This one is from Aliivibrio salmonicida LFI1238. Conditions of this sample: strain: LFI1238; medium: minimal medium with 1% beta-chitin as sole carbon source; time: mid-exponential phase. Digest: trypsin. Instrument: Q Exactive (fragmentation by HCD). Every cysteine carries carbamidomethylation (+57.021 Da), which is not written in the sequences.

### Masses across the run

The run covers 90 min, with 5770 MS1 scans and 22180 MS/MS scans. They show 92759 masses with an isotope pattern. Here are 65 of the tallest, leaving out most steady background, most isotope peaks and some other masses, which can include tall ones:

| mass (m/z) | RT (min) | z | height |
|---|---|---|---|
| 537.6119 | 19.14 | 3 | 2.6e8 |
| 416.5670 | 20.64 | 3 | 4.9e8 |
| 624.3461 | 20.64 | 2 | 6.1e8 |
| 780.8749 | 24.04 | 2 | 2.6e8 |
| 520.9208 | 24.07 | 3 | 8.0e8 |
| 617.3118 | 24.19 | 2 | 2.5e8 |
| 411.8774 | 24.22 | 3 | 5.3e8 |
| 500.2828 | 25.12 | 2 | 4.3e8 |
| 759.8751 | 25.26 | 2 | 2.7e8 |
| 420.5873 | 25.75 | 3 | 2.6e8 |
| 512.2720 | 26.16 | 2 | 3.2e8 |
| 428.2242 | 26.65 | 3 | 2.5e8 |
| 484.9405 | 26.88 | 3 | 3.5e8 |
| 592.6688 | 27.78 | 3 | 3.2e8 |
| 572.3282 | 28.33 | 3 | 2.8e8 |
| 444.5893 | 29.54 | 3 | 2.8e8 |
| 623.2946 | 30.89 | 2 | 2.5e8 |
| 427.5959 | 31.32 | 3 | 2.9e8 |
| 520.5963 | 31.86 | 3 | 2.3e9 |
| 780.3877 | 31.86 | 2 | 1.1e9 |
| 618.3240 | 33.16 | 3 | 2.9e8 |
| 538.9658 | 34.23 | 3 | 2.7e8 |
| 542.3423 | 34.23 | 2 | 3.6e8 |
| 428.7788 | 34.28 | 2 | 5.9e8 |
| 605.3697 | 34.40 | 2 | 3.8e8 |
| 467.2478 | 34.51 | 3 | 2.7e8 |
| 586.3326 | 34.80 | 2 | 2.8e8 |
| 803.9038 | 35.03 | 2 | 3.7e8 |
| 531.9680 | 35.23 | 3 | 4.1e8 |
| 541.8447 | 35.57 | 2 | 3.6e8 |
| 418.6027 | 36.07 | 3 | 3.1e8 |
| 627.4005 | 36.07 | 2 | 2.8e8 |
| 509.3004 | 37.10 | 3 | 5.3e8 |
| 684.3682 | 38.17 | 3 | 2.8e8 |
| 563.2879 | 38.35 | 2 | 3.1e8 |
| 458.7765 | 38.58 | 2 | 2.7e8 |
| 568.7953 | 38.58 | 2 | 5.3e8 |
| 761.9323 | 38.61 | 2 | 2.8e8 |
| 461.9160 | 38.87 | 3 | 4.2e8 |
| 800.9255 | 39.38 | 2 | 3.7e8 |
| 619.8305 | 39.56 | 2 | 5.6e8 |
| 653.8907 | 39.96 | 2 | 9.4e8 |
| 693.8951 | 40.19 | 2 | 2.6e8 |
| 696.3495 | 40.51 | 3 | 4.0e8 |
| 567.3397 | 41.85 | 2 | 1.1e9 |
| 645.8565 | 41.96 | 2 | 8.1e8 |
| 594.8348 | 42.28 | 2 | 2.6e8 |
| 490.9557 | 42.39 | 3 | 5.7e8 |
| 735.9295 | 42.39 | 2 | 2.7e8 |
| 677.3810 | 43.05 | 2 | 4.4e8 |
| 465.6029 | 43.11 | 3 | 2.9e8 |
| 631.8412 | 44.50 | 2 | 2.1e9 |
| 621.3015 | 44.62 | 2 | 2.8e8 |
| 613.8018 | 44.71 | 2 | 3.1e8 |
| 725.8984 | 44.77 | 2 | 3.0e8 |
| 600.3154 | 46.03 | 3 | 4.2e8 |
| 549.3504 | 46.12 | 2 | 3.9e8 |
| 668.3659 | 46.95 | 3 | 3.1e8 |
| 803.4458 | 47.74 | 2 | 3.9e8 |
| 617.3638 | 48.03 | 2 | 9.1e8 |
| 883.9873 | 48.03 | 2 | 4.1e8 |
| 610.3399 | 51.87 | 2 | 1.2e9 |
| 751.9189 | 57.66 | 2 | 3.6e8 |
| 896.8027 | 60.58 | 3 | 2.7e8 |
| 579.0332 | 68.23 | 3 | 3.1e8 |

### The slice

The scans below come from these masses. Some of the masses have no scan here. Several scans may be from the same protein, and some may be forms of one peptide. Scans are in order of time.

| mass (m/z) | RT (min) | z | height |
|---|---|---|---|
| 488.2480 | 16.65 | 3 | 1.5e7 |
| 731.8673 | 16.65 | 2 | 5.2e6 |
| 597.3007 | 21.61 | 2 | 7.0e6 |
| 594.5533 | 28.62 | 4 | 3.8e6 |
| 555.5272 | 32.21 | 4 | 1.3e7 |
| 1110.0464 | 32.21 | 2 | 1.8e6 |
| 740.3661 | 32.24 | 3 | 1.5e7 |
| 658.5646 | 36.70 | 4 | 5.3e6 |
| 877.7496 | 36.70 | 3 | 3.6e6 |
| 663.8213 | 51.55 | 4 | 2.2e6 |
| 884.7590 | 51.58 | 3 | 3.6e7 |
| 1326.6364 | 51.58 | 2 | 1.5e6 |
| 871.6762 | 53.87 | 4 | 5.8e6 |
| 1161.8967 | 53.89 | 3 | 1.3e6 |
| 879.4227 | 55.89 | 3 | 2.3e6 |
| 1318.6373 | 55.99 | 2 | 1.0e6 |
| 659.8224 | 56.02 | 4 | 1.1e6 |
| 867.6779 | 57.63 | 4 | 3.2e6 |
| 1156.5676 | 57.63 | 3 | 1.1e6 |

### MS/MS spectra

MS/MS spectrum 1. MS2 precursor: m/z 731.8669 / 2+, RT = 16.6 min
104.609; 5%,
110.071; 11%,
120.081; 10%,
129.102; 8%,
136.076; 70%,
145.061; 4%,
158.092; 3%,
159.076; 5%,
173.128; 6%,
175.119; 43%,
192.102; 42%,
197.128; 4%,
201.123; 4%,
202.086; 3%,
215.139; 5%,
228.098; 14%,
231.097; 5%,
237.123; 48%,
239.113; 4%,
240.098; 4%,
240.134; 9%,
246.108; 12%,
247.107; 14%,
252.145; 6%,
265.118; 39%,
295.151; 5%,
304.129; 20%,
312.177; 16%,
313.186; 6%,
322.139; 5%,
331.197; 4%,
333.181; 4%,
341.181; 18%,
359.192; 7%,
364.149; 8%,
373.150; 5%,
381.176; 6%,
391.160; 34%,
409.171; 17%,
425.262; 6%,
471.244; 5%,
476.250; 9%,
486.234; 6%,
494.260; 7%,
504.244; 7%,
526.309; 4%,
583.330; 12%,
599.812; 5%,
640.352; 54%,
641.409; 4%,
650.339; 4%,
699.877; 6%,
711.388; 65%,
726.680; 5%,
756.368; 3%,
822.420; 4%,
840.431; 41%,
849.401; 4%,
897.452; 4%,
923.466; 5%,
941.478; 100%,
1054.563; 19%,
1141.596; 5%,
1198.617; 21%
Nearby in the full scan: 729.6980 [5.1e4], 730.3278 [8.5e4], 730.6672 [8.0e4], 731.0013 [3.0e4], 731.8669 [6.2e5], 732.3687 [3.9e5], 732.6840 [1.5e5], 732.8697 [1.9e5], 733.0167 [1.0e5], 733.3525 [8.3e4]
Suggested sequence: YTGSITEAGGTIHR, probability 0.99
Annotation:
  110.071 H immonium
  136.076 Y immonium
  145.061 int GS
  158.092 y1-17
  159.076 int TG
  173.128 int SI-28
  175.119 y1
  197.128 int IT-18
  201.123 int SI
  215.139 int IT
  228.098 int TGS-18
  231.097 int TE
  237.123 a2
  246.108 int TGS
  247.107 b2-18
  265.118 b2
  295.151 y2-17
  304.129 b3-18
  312.177 y2
  322.139 b3
  359.192 int TGSI
  381.176 a4
  391.160 b4-18
  409.171 b4
  425.262 y3
  471.244 y9^2
  504.244 b5-18
  526.309 y4
  583.330 y5
  599.812 y12^2
  640.352 y6
  650.339 y13^2
  711.388 y7
  822.420 y8-18
  840.431 y8
  923.466 y9-18
  941.478 y9
  1054.563 y10
  1141.596 y11
  1198.617 y12

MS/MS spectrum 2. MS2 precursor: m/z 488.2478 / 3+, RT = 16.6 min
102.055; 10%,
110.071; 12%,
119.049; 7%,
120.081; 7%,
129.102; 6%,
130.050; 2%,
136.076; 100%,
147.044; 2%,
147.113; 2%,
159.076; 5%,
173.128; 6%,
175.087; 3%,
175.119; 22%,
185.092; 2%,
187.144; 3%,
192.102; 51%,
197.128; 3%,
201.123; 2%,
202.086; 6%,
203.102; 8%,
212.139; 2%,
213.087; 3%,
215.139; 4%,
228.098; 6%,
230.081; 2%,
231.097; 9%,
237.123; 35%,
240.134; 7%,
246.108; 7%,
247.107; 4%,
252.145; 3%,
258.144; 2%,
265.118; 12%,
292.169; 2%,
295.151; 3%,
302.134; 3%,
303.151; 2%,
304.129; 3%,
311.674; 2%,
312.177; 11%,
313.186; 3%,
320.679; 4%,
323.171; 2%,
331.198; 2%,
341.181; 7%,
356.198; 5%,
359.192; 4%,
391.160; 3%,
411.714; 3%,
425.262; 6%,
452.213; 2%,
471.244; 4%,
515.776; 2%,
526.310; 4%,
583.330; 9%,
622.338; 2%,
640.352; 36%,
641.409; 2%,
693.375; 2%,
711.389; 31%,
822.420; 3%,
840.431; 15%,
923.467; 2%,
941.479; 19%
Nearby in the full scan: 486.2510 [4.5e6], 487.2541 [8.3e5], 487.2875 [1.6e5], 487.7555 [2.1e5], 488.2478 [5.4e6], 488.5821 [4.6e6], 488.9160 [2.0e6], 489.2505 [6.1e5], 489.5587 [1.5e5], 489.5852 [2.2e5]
The same neutral mass as scan 1, at another charge and at about the same time. The peaks in common include scan 1's y3, y4, y5, y6, y7, y8, y9 and y9^2.
Suggested sequence: YTGSITEAGGTIHR, probability 0.99
Annotation:
  102.055 E immonium
  110.071 H immonium
  136.076 Y immonium
  159.076 int TG
  173.128 int SI-28
  175.119 y1
  187.144 int IT-28
  197.128 int IT-18
  201.123 int SI
  203.102 int TE-28
  213.087 int TE-18
  215.139 int IT
  228.098 int TGS-18
  231.097 int TE
  237.123 a2
  240.134 int GSI-18
  246.108 int TGS
  247.107 b2-18
  258.144 int GSI
  265.118 b2
  292.169 y5^2
  295.151 y2-17
  302.134 int TEA
  304.129 b3-18
  311.674 y6-18^2
  312.177 y2
  320.679 y6^2
  356.198 y7^2
  359.192 int TGSI
  391.160 b4-18
  411.714 y8-18^2
  425.262 y3
  471.244 y9^2
  526.310 y4
  583.330 y5
  622.338 y6-18
  640.352 y6
  693.375 y7-18
  711.389 y7
  822.420 y8-18
  840.431 y8
  923.467 y9-18
  941.479 y9

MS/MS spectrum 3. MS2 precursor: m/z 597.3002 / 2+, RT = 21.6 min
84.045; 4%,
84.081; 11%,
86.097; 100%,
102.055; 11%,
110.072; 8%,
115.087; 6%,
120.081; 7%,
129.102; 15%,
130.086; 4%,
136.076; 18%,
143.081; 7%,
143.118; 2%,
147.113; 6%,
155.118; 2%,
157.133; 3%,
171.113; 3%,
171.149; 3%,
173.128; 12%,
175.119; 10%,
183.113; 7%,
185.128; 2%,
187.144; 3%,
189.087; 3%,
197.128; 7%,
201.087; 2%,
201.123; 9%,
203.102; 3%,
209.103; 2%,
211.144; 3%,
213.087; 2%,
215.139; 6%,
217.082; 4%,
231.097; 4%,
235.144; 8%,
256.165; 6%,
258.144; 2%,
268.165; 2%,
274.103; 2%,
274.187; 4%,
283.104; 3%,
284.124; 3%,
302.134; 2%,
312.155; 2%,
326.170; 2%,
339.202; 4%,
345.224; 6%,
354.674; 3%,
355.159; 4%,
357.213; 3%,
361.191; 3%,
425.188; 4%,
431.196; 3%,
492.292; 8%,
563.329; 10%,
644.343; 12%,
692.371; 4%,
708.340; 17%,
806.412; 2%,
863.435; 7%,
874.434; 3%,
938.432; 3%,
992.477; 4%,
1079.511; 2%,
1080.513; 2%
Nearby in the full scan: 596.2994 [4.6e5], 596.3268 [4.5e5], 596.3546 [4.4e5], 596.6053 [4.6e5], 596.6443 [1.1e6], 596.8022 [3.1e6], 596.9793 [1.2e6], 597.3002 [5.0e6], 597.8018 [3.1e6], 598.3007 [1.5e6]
Suggested sequence: LSEGNEAFAVR selected as M+1, probability 0.85
Annotation:
  84.045 E-18 immonium
  86.097 L/I immonium
  102.055 E immonium
  120.081 F immonium
  143.118 int AV-28
  171.113 int AV
  173.128 a2
  175.119 y1
  183.113 b2-18
  189.087 int SE-28
  201.087 int EA
  201.123 b2
  217.082 int SE
  274.103 int SEG
  274.187 y2
  312.155 b3-18
  345.224 y3
  492.292 y4
  563.329 y5
  692.371 y6
  806.412 y7
  863.435 y8
  992.477 y9
  1079.511 y10
  1080.513 y10 M+1
Probable second peptide in the scan: AAITEPSVM[Oxidation]MK (2+, m/z 597.30): b2 143.081, y1 147.113, b3 256.165, b4 357.213, y3 425.188, y6 708.340, y8 938.432

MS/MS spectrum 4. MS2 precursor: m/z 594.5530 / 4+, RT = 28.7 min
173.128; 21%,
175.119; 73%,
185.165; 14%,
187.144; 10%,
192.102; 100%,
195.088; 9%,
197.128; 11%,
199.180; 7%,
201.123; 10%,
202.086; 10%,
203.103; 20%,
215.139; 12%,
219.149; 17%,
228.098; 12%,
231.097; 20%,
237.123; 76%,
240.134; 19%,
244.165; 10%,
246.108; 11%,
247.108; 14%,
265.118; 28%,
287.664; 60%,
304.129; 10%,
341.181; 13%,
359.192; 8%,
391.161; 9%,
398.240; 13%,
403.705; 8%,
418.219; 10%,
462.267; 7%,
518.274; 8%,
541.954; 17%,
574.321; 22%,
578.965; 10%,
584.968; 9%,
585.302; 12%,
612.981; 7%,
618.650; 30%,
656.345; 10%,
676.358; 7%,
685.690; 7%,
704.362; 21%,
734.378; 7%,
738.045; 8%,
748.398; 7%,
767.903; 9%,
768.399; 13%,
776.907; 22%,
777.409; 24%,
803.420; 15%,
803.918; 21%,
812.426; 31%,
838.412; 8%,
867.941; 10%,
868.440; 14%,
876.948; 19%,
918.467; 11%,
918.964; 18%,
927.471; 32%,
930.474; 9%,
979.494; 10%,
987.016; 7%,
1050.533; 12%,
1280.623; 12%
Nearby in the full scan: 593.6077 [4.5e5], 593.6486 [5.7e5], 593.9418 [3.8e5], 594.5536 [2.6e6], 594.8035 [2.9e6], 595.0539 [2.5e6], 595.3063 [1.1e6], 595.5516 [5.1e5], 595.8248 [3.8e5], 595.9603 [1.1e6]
Against scan 2, this peptide measures about 912.46 Da heavier. Recurring here: scan 2's b2 and y1. Shifted by that mass, divided by the ion's charge: scan 2's y5^2 to 748.398 (y12^2 here), y6^2 to 776.907 (y13^2 here), y7^2 to 812.426 (y14^2 here), y9^2 to 927.471 (y16^2 here).
Suggested sequence: YTGSITEAGGTIHRLEDWGRR, probability 0.99
Annotation:
  173.128 int SI-28
  175.119 y1
  187.144 int IT-28
  197.128 int IT-18
  201.123 int SI
  203.103 int TE-28
  215.139 int IT
  228.098 int TGS-18
  231.097 int TE
  237.123 a2
  246.108 int TGS
  247.108 b2-18
  265.118 b2
  287.664 y4^2
  304.129 b3-18
  359.192 int TGSI
  391.161 b4-18
  518.274 y13^3
  541.954 y14^3
  574.321 y4
  584.968 y15^3
  585.302 y15^3 M+1
  618.650 y16^3
  656.345 y17^3
  704.362 y19^3
  738.045 y20^3
  748.398 y12^2
  767.903 y13-18^2
  768.399 y13-17^2
  776.907 y13^2
  777.409 y13^2 M+1
  803.420 y14-18^2
  803.918 y14-17^2
  812.426 y14^2
  867.941 y15-18^2
  868.440 y15-17^2
  876.948 y15^2
  918.467 y16-18^2
  918.964 y16-17^2
  927.471 y16^2

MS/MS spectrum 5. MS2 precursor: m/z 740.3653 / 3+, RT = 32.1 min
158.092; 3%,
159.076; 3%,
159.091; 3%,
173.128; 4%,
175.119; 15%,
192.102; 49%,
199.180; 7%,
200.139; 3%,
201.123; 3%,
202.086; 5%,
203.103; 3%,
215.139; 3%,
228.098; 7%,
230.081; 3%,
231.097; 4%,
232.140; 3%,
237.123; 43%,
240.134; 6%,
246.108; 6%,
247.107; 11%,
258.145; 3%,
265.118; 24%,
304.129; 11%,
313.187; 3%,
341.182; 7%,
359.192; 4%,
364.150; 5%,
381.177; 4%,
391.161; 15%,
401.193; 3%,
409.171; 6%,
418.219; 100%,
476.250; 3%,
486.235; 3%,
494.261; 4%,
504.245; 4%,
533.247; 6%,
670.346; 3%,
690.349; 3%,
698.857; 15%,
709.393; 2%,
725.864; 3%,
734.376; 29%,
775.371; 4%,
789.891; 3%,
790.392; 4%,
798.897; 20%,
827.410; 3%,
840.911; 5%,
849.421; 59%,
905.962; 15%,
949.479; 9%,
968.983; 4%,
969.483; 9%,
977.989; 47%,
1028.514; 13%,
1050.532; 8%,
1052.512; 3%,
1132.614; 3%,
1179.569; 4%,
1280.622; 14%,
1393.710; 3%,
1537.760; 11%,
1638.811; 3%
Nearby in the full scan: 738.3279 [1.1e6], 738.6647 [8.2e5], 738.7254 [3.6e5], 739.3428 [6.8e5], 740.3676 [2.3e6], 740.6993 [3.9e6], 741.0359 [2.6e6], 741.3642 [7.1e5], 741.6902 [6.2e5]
Against scan 4, this peptide measures about 156.11 Da lighter. The peaks in common include scan 4's b2 and y1. Moved by the same mass, divided by the ion's charge: scan 4's y4 to 418.219 (y3 here), y12^2 to 670.346 (y11^2 here), y13^2 to 698.857 (y12^2 here), y14^2 to 734.376 (y13^2 here), y15^2 to 798.897 (y14^2 here).
Suggested sequence: YTGSITEAGGTIHRLEDWGR, probability 0.99
Annotation:
  158.092 y1-17
  159.076 int TG
  159.091 W immonium
  173.128 int SI-28
  175.119 y1
  201.123 int SI
  203.103 int TE-28
  215.139 int IT
  228.098 int TGS-18
  231.097 int TE
  232.140 y2
  237.123 a2
  240.134 int GSI-18
  246.108 int TGS
  247.107 b2-18
  258.145 int GSI
  265.118 b2
  304.129 b3-18
  359.192 int TGSI
  381.177 a4
  391.161 b4-18
  401.193 y3-17
  409.171 b4
  418.219 y3
  504.245 b5-18
  533.247 y4
  670.346 y11^2
  690.349 y12-17^2
  698.857 y12^2
  725.864 y13-17^2
  734.376 y13^2
  775.371 y6
  789.891 y14-18^2
  790.392 y14-18^2 M+1
  798.897 y14^2
  840.911 y15-17^2
  849.421 y15^2
  905.962 y16^2
  949.479 y17^2
  968.983 y18-18^2
  969.483 y18-17^2
  977.989 y18^2
  1028.514 y19^2

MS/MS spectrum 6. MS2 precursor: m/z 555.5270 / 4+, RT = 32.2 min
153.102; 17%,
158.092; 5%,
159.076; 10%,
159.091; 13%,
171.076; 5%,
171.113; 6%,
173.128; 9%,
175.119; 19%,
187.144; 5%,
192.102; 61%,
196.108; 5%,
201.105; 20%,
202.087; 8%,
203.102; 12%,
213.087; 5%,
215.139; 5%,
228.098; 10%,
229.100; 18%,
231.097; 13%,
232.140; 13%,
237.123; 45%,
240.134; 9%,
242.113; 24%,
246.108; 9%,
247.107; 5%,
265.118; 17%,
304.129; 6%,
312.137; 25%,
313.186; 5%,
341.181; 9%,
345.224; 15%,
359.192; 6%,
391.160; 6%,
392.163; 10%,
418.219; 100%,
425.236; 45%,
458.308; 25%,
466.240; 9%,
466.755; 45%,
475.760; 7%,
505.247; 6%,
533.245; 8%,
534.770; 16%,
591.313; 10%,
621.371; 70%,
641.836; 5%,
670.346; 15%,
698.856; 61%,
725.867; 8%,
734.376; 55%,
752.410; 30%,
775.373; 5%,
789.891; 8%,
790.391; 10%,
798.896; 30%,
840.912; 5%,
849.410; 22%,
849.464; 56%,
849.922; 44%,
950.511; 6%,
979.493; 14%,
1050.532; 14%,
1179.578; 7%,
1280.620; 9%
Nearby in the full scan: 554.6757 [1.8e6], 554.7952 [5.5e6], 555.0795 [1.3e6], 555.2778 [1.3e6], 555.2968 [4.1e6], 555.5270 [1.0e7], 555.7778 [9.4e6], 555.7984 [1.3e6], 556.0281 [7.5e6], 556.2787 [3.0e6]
The same neutral mass as scan 5, at another charge and at about the same time. Recurring here: scan 5's y2, y3, y4, y6, y11^2, y12^2, y13^2 and y14^2.
Suggested sequence: YTGSITEAGGTIHRLEDWGR, probability 0.99
Annotation:
  158.092 y1-17
  159.076 int TG
  159.091 W immonium
  175.119 y1
  187.144 int IT-28
  203.102 int TE-28
  213.087 int TE-18
  215.139 int IT
  228.098 int TGS-18
  231.097 int TE
  232.140 y2
  237.123 a2
  246.108 int TGS
  247.107 b2-18
  265.118 b2
  304.129 b3-18
  359.192 int TGSI
  391.160 b4-18
  418.219 y3
  466.240 y7^2
  533.245 y4
  534.770 y8^2
  591.313 y9^2
  641.836 y10^2
  670.346 y11^2
  698.856 y12^2
  725.867 y13-17^2
  734.376 y13^2
  775.373 y6
  789.891 y14-18^2
  790.391 y14-17^2
  798.896 y14^2
  840.912 y15-17^2

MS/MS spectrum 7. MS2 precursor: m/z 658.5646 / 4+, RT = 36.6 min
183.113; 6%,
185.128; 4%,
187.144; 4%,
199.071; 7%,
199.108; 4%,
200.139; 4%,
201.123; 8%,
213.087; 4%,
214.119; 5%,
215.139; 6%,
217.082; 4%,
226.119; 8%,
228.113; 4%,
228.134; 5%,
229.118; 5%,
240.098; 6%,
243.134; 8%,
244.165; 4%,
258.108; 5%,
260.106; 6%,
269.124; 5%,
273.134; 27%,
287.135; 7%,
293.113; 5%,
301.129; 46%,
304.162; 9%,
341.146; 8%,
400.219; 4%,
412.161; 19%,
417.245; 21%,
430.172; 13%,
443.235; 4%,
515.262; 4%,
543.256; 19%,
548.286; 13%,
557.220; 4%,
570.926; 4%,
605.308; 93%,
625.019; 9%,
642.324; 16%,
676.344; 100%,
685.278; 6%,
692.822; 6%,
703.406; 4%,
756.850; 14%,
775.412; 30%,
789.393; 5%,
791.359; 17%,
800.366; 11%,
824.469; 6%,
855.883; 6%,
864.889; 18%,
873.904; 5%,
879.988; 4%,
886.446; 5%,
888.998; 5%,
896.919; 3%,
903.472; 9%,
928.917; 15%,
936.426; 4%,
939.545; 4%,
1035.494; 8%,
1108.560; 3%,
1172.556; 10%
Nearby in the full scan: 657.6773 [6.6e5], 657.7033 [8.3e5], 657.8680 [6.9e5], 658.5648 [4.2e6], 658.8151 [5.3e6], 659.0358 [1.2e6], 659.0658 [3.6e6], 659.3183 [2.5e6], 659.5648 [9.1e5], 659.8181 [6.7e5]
Suggested sequence: HYEIVFM[Oxidation]VHPDQSEQVAGMIER, probability 0.99
Annotation:
  199.071 int SE-18
  200.139 int QV-28
  213.087 int PD
  215.139 int EI-28
  217.082 int SE
  228.134 int QV
  240.098 int EQ-18
  243.134 int EI
  258.108 int EQ
  260.106 int AGM
  273.134 a2
  287.135 y2-17
  293.113 int YE
  301.129 b2
  304.162 y2
  341.146 int PDQ
  400.219 y3-17
  412.161 b3-18
  417.245 y3
  430.172 b3
  443.235 y8-18^2
  515.262 a4
  543.256 b4
  548.286 y4
  557.220 int PDQSE
  605.308 y5
  642.324 b5
  676.344 y6
  685.278 int PDQSEQ
  692.822 b11^2
  756.850 b12^2
  775.412 y7
  789.393 b6
  791.359 b13-18^2
  800.366 b13^2
  855.883 b14-18^2
  864.889 b14^2
  886.446 y8-17
  903.472 y8
  928.917 b15^2
  936.426 b7
  1035.494 b8
  1108.560 b9-64
  1172.556 b9

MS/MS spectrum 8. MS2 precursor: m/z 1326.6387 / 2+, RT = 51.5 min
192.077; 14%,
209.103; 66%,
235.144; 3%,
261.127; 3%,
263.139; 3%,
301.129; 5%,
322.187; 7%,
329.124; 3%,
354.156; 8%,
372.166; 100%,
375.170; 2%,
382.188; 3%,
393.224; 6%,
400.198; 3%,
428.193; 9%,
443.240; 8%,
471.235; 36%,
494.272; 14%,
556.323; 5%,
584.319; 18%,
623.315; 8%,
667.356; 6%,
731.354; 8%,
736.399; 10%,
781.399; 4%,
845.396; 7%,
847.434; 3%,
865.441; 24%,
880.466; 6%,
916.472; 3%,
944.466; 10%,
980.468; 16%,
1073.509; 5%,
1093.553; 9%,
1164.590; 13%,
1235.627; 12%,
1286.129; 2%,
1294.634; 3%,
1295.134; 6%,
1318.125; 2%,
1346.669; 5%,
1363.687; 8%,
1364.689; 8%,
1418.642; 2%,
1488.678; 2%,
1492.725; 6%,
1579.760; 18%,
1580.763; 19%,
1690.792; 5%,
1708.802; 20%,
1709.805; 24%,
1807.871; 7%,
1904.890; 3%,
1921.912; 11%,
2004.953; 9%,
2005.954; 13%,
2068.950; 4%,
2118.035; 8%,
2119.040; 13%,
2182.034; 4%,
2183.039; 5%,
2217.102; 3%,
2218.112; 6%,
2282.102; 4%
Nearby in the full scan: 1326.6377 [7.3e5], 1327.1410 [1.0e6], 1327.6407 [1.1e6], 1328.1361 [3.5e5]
Suggested sequence: AHYVLM[Oxidation]NVESEQAAIDELETAFR, probability 0.99
Annotation:
  209.103 b2
  235.144 int YV-28
  261.127 int LM[Oxidation]
  263.139 int YV
  301.129 int HY
  322.187 y2
  354.156 b3-18
  372.166 b3
  375.170 int LM[Oxidation]N
  393.224 y3
  400.198 int HYV
  443.240 a4
  471.235 b4
  494.272 y4
  556.323 a5
  584.319 b5
  623.315 y5
  667.356 b6-64
  731.354 b6
  736.399 y6
  781.399 b7-64
  845.396 b7
  847.434 y7-18
  865.441 y7
  880.466 b8-64
  916.472 a8
  944.466 b8
  980.468 y8
  1073.509 b9
  1093.553 y9
  1164.590 y10
  1235.627 y11
  1294.634 parent-64^2
  1295.134 parent-64^2 M+1
  1318.125 parent-17^2
  1346.669 y12-17
  1363.687 y12
  1364.689 y12 M+1
  1488.678 b13
  1492.725 y13
  1579.760 y14
  1580.763 y14 M+1
  1690.792 y15-18
  1708.802 y15
  1709.805 y15 M+1
  1807.871 y16
  1904.890 y17-17
  1921.912 y17
  2004.953 y18-64
  2005.954 y18-64 M+1
  2068.950 y18
  2118.035 y19-64
  2119.040 y19-64 M+1
  2182.034 y19
  2183.039 y19 M+1
  2217.102 y20-64
  2218.112 y20-64 M+1

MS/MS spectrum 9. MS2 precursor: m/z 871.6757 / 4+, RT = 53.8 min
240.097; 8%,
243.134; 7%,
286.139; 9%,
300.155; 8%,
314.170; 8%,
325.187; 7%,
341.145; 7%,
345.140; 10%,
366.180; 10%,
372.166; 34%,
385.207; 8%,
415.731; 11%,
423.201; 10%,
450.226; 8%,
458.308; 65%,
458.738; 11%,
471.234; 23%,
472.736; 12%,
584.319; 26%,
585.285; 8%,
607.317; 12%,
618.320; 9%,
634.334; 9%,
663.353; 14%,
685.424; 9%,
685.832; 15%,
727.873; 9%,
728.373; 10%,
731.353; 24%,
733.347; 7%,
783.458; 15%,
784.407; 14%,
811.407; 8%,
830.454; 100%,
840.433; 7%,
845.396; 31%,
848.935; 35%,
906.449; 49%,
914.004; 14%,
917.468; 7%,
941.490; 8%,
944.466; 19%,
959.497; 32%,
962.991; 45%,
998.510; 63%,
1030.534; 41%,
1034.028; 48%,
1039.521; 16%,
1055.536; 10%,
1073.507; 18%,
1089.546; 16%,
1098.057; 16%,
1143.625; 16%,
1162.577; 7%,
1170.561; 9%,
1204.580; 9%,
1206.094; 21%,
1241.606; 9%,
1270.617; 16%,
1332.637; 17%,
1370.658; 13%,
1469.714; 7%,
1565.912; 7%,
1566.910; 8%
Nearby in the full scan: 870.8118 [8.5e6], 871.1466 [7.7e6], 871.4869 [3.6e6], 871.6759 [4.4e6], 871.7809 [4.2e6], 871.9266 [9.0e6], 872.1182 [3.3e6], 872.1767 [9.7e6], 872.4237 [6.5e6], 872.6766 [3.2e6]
Compared with scan 8, this peptide measures about 831.41 Da heavier. Shared peaks include that scan's b3, b4, b5, b6, b7, b8 and b9.
Suggested sequence: AHYVLM[Oxidation]NVESEQAAIDELETAFRYNDAVLR, probability 0.99
Annotation:
  243.134 int EL
  286.139 int DAV
  300.155 int AID
  345.140 int SEQ
  366.180 b6^2
  372.166 b3
  385.207 y9^3
  423.201 b7^2
  458.308 y4
  471.234 b4
  472.736 b8^2
  584.319 b5
  663.353 y11^2
  727.873 y12^2
  728.373 y12^2 M+1
  731.353 b6
  784.407 y13^2
  845.396 b7
  848.935 y14^2
  906.449 y15^2
  944.466 b8
  962.991 y16^2
  998.510 y17^2
  1034.028 y18^2
  1073.507 b9
  1089.546 y19-17^2
  1098.057 y19^2
  1162.577 y20^2
  1206.094 y21^2
  1270.617 y22^2
Probable second peptide in the scan: AALEAELDKNWEVLAEPVQTVMR (3+, m/z 871.45): b6 585.285, y5 634.334, y7 830.454, b9 941.490, y8 959.497, y9 1030.534, b10 1055.536, y10 1143.625, b11 1241.606, b12 1370.658

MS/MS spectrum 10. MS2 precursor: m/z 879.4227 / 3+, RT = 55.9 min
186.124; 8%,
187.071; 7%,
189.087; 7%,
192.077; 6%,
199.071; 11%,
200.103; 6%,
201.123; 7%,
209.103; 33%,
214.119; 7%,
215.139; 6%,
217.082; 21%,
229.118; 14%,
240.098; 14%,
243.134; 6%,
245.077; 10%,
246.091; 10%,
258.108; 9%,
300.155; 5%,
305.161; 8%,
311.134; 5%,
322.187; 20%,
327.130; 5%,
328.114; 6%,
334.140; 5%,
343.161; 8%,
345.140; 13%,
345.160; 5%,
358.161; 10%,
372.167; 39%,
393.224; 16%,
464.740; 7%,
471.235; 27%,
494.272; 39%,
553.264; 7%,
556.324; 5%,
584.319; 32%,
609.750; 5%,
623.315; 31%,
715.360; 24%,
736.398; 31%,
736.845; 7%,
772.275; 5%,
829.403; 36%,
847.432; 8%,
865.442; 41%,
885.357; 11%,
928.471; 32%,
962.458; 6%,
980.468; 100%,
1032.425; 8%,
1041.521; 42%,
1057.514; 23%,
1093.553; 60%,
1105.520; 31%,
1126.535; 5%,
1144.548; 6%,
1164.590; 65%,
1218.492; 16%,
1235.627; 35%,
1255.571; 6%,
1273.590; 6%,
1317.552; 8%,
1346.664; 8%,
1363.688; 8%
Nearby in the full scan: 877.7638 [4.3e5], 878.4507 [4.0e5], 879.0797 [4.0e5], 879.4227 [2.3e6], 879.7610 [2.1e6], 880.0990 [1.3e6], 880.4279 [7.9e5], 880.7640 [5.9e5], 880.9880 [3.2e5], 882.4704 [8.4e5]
Against scan 8, the neutral mass is about 16.02 Da lighter. Recurring here: that scan's y5, y6, y7, y8, y9, y10, y11 and y12. Moved by the same mass: scan 8's b9 to 1057.514.
Suggested sequence: AHYVLMNVESEQAAIDELETAFR, probability 0.90
Annotation:
  186.124 int NV-28
  189.087 int ES-28
  199.071 int ES-18
  200.103 int QA
  201.123 int VE-28
  209.103 b2
  214.119 int NV
  215.139 int EL-28
  217.082 int ES
  229.118 int VE
  240.098 int EQ-18
  243.134 int EL
  245.077 int DE
  246.091 int MN
  258.108 int EQ
  300.155 int AID
  305.161 y2-17
  322.187 y2
  327.130 int SEQ-18
  343.161 int NVE
  345.140 int SEQ
  345.160 int MNV
  358.161 int IDE
  372.167 b3
  393.224 y3
  464.740 b8^2
  471.235 b4
  494.272 y4
  556.324 a5
  584.319 b5
  623.315 y5
  715.360 b6
  736.398 y6
  736.845 b13^2
  829.403 b7
  847.432 y7-18
  865.442 y7
  928.471 b8
  962.458 y8-18
  980.468 y8
  1057.514 b9
  1093.553 y9
  1126.535 b10-18
  1144.548 b10
  1164.590 y10
  1235.627 y11
  1255.571 b11-18
  1273.590 b11
  1346.664 y12-17
  1363.688 y12

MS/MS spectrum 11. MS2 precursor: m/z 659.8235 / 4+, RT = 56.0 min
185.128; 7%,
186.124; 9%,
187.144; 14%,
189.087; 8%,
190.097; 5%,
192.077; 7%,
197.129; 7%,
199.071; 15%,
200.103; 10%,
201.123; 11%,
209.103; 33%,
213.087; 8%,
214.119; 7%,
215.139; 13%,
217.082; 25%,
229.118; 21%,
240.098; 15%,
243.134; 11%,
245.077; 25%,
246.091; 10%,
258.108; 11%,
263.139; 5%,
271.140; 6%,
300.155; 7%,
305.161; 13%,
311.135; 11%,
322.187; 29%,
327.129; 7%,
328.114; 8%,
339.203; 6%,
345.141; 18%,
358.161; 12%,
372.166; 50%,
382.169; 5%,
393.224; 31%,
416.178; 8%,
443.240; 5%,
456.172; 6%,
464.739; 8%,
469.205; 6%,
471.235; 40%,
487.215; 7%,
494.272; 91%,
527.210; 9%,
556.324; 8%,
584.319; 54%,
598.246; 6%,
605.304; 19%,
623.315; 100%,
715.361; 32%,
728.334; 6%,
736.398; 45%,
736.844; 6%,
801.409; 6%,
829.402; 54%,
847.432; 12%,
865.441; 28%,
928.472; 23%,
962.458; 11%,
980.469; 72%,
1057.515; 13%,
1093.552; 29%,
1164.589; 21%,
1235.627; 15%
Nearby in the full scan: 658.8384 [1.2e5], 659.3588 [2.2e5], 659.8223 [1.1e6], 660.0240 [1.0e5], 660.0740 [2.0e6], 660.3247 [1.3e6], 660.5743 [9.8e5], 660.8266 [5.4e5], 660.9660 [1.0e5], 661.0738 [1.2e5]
Same neutral mass as scan 10, in a different charge state and at about the same time. Shared peaks include that scan's y4, y5, y6, y7, y8, y9, y10 and y11.
Suggested sequence: AHYVLMNVESEQAAIDELETAFR, probability 0.99
Annotation:
  185.128 int AI
  186.124 int NV-28
  189.087 int ES-28
  199.071 int ES-18
  200.103 int QA
  201.123 int VE-28
  209.103 b2
  214.119 int NV
  215.139 int EL-28
  217.082 int ES
  229.118 int VE
  240.098 int EQ-18
  243.134 int EL
  245.077 int DE
  246.091 int MN
  258.108 int EQ
  263.139 int YV
  271.140 int QAA
  300.155 int AID
  305.161 y2-17
  322.187 y2
  327.129 int SEQ-18
  345.141 int SEQ
  358.161 int IDE
  372.166 b3
  393.224 y3
  416.178 int SEQA
  443.240 a4
  464.739 b8^2
  471.235 b4
  494.272 y4
  556.324 a5
  584.319 b5
  605.304 y5-18
  623.315 y5
  715.361 b6
  728.334 b13-17^2
  736.398 y6
  736.844 b13^2
  801.409 a7
  829.402 b7
  847.432 y7-18
  865.441 y7
  928.472 b8
  962.458 y8-18
  980.469 y8
  1057.515 b9
  1093.552 y9
  1164.589 y10
  1235.627 y11

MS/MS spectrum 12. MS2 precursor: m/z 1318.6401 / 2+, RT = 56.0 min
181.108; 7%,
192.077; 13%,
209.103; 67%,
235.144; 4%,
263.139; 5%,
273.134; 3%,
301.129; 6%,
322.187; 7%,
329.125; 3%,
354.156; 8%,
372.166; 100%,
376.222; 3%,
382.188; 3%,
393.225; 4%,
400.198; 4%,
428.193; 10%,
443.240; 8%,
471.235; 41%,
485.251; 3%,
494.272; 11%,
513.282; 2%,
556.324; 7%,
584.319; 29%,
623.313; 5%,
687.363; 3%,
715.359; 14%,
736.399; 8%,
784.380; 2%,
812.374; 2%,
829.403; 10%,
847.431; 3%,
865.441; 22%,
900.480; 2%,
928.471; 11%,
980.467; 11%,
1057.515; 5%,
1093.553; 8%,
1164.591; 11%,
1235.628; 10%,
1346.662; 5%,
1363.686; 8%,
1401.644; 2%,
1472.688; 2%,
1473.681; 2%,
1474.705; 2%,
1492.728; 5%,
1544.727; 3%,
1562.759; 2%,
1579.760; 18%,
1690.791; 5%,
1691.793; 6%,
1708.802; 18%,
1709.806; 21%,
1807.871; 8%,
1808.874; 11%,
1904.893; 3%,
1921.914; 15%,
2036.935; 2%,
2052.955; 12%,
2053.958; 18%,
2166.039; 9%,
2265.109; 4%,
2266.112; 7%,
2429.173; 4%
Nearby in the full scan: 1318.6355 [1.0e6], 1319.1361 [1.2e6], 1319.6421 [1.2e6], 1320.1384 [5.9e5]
The same neutral mass as scan 11, at another charge and at about the same time. Shared peaks include scan 11's y4, y5, y6, y7, y8, y9, y10 and y11.
Suggested sequence: AHYVLMNVESEQAAIDELETAFR, probability 0.99
Annotation:
  181.108 a2
  209.103 b2
  235.144 int YV-28
  263.139 int YV
  273.134 int HY-28
  301.129 int HY
  322.187 y2
  354.156 b3-18
  372.166 b3
  376.222 int YVL
  393.225 y3
  400.198 int HYV
  443.240 a4
  471.235 b4
  494.272 y4
  513.282 int HYVL
  556.324 a5
  584.319 b5
  623.313 y5
  687.363 a6
  715.359 b6
  736.399 y6
  812.374 b7-17
  829.403 b7
  847.431 y7-18
  865.441 y7
  900.480 a8
  928.471 b8
  980.467 y8
  1057.515 b9
  1093.553 y9
  1164.591 y10
  1235.628 y11
  1346.662 y12-17
  1363.686 y12
  1401.644 b12
  1472.688 b13
  1473.681 b13 M+1
  1474.705 y13-18
  1492.728 y13
  1579.760 y14
  1690.791 y15-18
  1691.793 y15-18 M+1
  1708.802 y15
  1709.806 y15 M+1
  1807.871 y16
  1808.874 y16 M+1
  1904.893 y17-17
  1921.914 y17
  2052.955 y18
  2053.958 y18 M+1
  2166.039 y19
  2265.109 y20
  2266.112 y20 M+1

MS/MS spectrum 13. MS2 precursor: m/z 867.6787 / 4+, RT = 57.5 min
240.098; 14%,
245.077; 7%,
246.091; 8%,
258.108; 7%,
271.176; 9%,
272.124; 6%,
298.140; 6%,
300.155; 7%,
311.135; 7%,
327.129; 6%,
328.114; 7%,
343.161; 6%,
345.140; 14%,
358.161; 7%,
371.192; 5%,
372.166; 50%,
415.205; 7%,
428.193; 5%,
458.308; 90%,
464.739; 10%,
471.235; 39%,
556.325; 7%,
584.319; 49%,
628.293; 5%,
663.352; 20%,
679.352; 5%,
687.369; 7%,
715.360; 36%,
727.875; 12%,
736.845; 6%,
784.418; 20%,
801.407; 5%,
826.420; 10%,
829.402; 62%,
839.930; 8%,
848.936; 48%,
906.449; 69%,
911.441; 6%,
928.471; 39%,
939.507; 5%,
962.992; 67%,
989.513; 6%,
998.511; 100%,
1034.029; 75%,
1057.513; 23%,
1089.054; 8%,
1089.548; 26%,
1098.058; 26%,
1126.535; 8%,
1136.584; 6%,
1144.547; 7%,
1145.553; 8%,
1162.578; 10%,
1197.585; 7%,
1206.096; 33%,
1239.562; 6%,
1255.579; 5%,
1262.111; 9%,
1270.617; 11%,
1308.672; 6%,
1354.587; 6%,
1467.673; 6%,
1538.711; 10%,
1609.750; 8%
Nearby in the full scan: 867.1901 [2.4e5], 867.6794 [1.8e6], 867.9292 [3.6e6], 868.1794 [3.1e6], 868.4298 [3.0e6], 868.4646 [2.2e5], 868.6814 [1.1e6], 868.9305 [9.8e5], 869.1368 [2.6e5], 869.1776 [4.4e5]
Compared with scan 9, this peptide measures about 15.99 Da lighter. Recurring here: scan 9's y15^2, y16^2, y17^2, y18^2, y19^2, y20^2, y21^2 and y22^2. Shifted by that mass, divided by the ion's charge: scan 9's b6 to 715.360, b7 to 829.402, b7^2 to 415.205, b8 to 928.471, b8^2 to 464.739.
Suggested sequence: AHYVLMNVESEQAAIDELETAFRYNDAVLR, probability 0.99
Annotation:
  240.098 int EQ-18
  245.077 int DE
  246.091 int MN
  258.108 int EQ
  271.176 y2-17
  300.155 int AID
  327.129 int SEQ-18
  343.161 int NVE
  345.140 int SEQ
  358.161 int IDE
  371.192 int AAID
  372.166 b3
  415.205 b7^2
  458.308 y4
  464.739 b8^2
  471.235 b4
  556.325 a5
  584.319 b5
  628.293 b11-18^2
  663.352 y11^2
  687.369 a6
  715.360 b6
  727.875 y12^2
  736.845 b13^2
  784.418 y13^2
  801.407 a7
  829.402 b7
  839.930 y14-18^2
  848.936 y14^2
  906.449 y15^2
  911.441 b8-17
  928.471 b8
  962.992 y16^2
  989.513 y8-17
  998.511 y17^2
  1034.029 y18^2
  1057.513 b9
  1089.054 y19-18^2
  1089.548 y19-17^2
  1098.058 y19^2
  1126.535 b10-18
  1136.584 y9-17
  1144.547 b10
  1145.553 b10 M+1
  1162.578 y20^2
  1197.585 y21-17^2
  1206.096 y21^2
  1255.579 b11-18
  1262.111 y22-17^2
  1270.617 y22^2
  1308.672 y11-17

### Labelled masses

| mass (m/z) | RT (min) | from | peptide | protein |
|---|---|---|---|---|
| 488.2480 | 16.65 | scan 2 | YTGSITEAGGTIHR | rpsF |
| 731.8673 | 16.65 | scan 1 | YTGSITEAGGTIHR | rpsF |
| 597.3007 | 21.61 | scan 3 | LSEGNEAFAVR selected as M+1 | - |
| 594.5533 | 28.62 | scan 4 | YTGSITEAGGTIHRLEDWGRR | rpsF |
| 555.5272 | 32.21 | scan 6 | YTGSITEAGGTIHRLEDWGR | rpsF |
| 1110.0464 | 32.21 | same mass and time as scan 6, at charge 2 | YTGSITEAGGTIHRLEDWGR | rpsF |
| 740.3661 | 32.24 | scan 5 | YTGSITEAGGTIHRLEDWGR | rpsF |
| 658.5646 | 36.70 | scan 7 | HYEIVFM[Oxidation]VHPDQSEQVAGMIER | rpsF |
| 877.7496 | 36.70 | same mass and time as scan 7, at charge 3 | HYEIVFM[Oxidation]VHPDQSEQVAGMIER | rpsF |
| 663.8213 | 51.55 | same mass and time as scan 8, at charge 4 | AHYVLM[Oxidation]NVESEQAAIDELETAFR | rpsF |
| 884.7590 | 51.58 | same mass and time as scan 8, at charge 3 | AHYVLM[Oxidation]NVESEQAAIDELETAFR | rpsF |
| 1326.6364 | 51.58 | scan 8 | AHYVLM[Oxidation]NVESEQAAIDELETAFR | rpsF |
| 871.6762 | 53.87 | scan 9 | AHYVLM[Oxidation]NVESEQAAIDELETAFRYNDAVLR | rpsF |
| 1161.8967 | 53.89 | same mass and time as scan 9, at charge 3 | AHYVLM[Oxidation]NVESEQAAIDELETAFRYNDAVLR | rpsF |
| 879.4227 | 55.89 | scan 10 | AHYVLMNVESEQAAIDELETAFR | rpsF |
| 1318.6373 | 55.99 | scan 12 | AHYVLMNVESEQAAIDELETAFR | rpsF |
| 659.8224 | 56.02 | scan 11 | AHYVLMNVESEQAAIDELETAFR | rpsF |
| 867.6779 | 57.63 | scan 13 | AHYVLMNVESEQAAIDELETAFRYNDAVLR | rpsF |
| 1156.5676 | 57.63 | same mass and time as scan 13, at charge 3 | AHYVLMNVESEQAAIDELETAFRYNDAVLR | rpsF |

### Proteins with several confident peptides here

- Scans 1, 2, 4, 5, 6, 7, 8, 9, 10, 11, 12 and 13: 6 peptides of Small ribosomal subunit protein bS6 (rpsF, B6EMP6). These scans cover residues 3-45 and 57-86 of its 126 residues.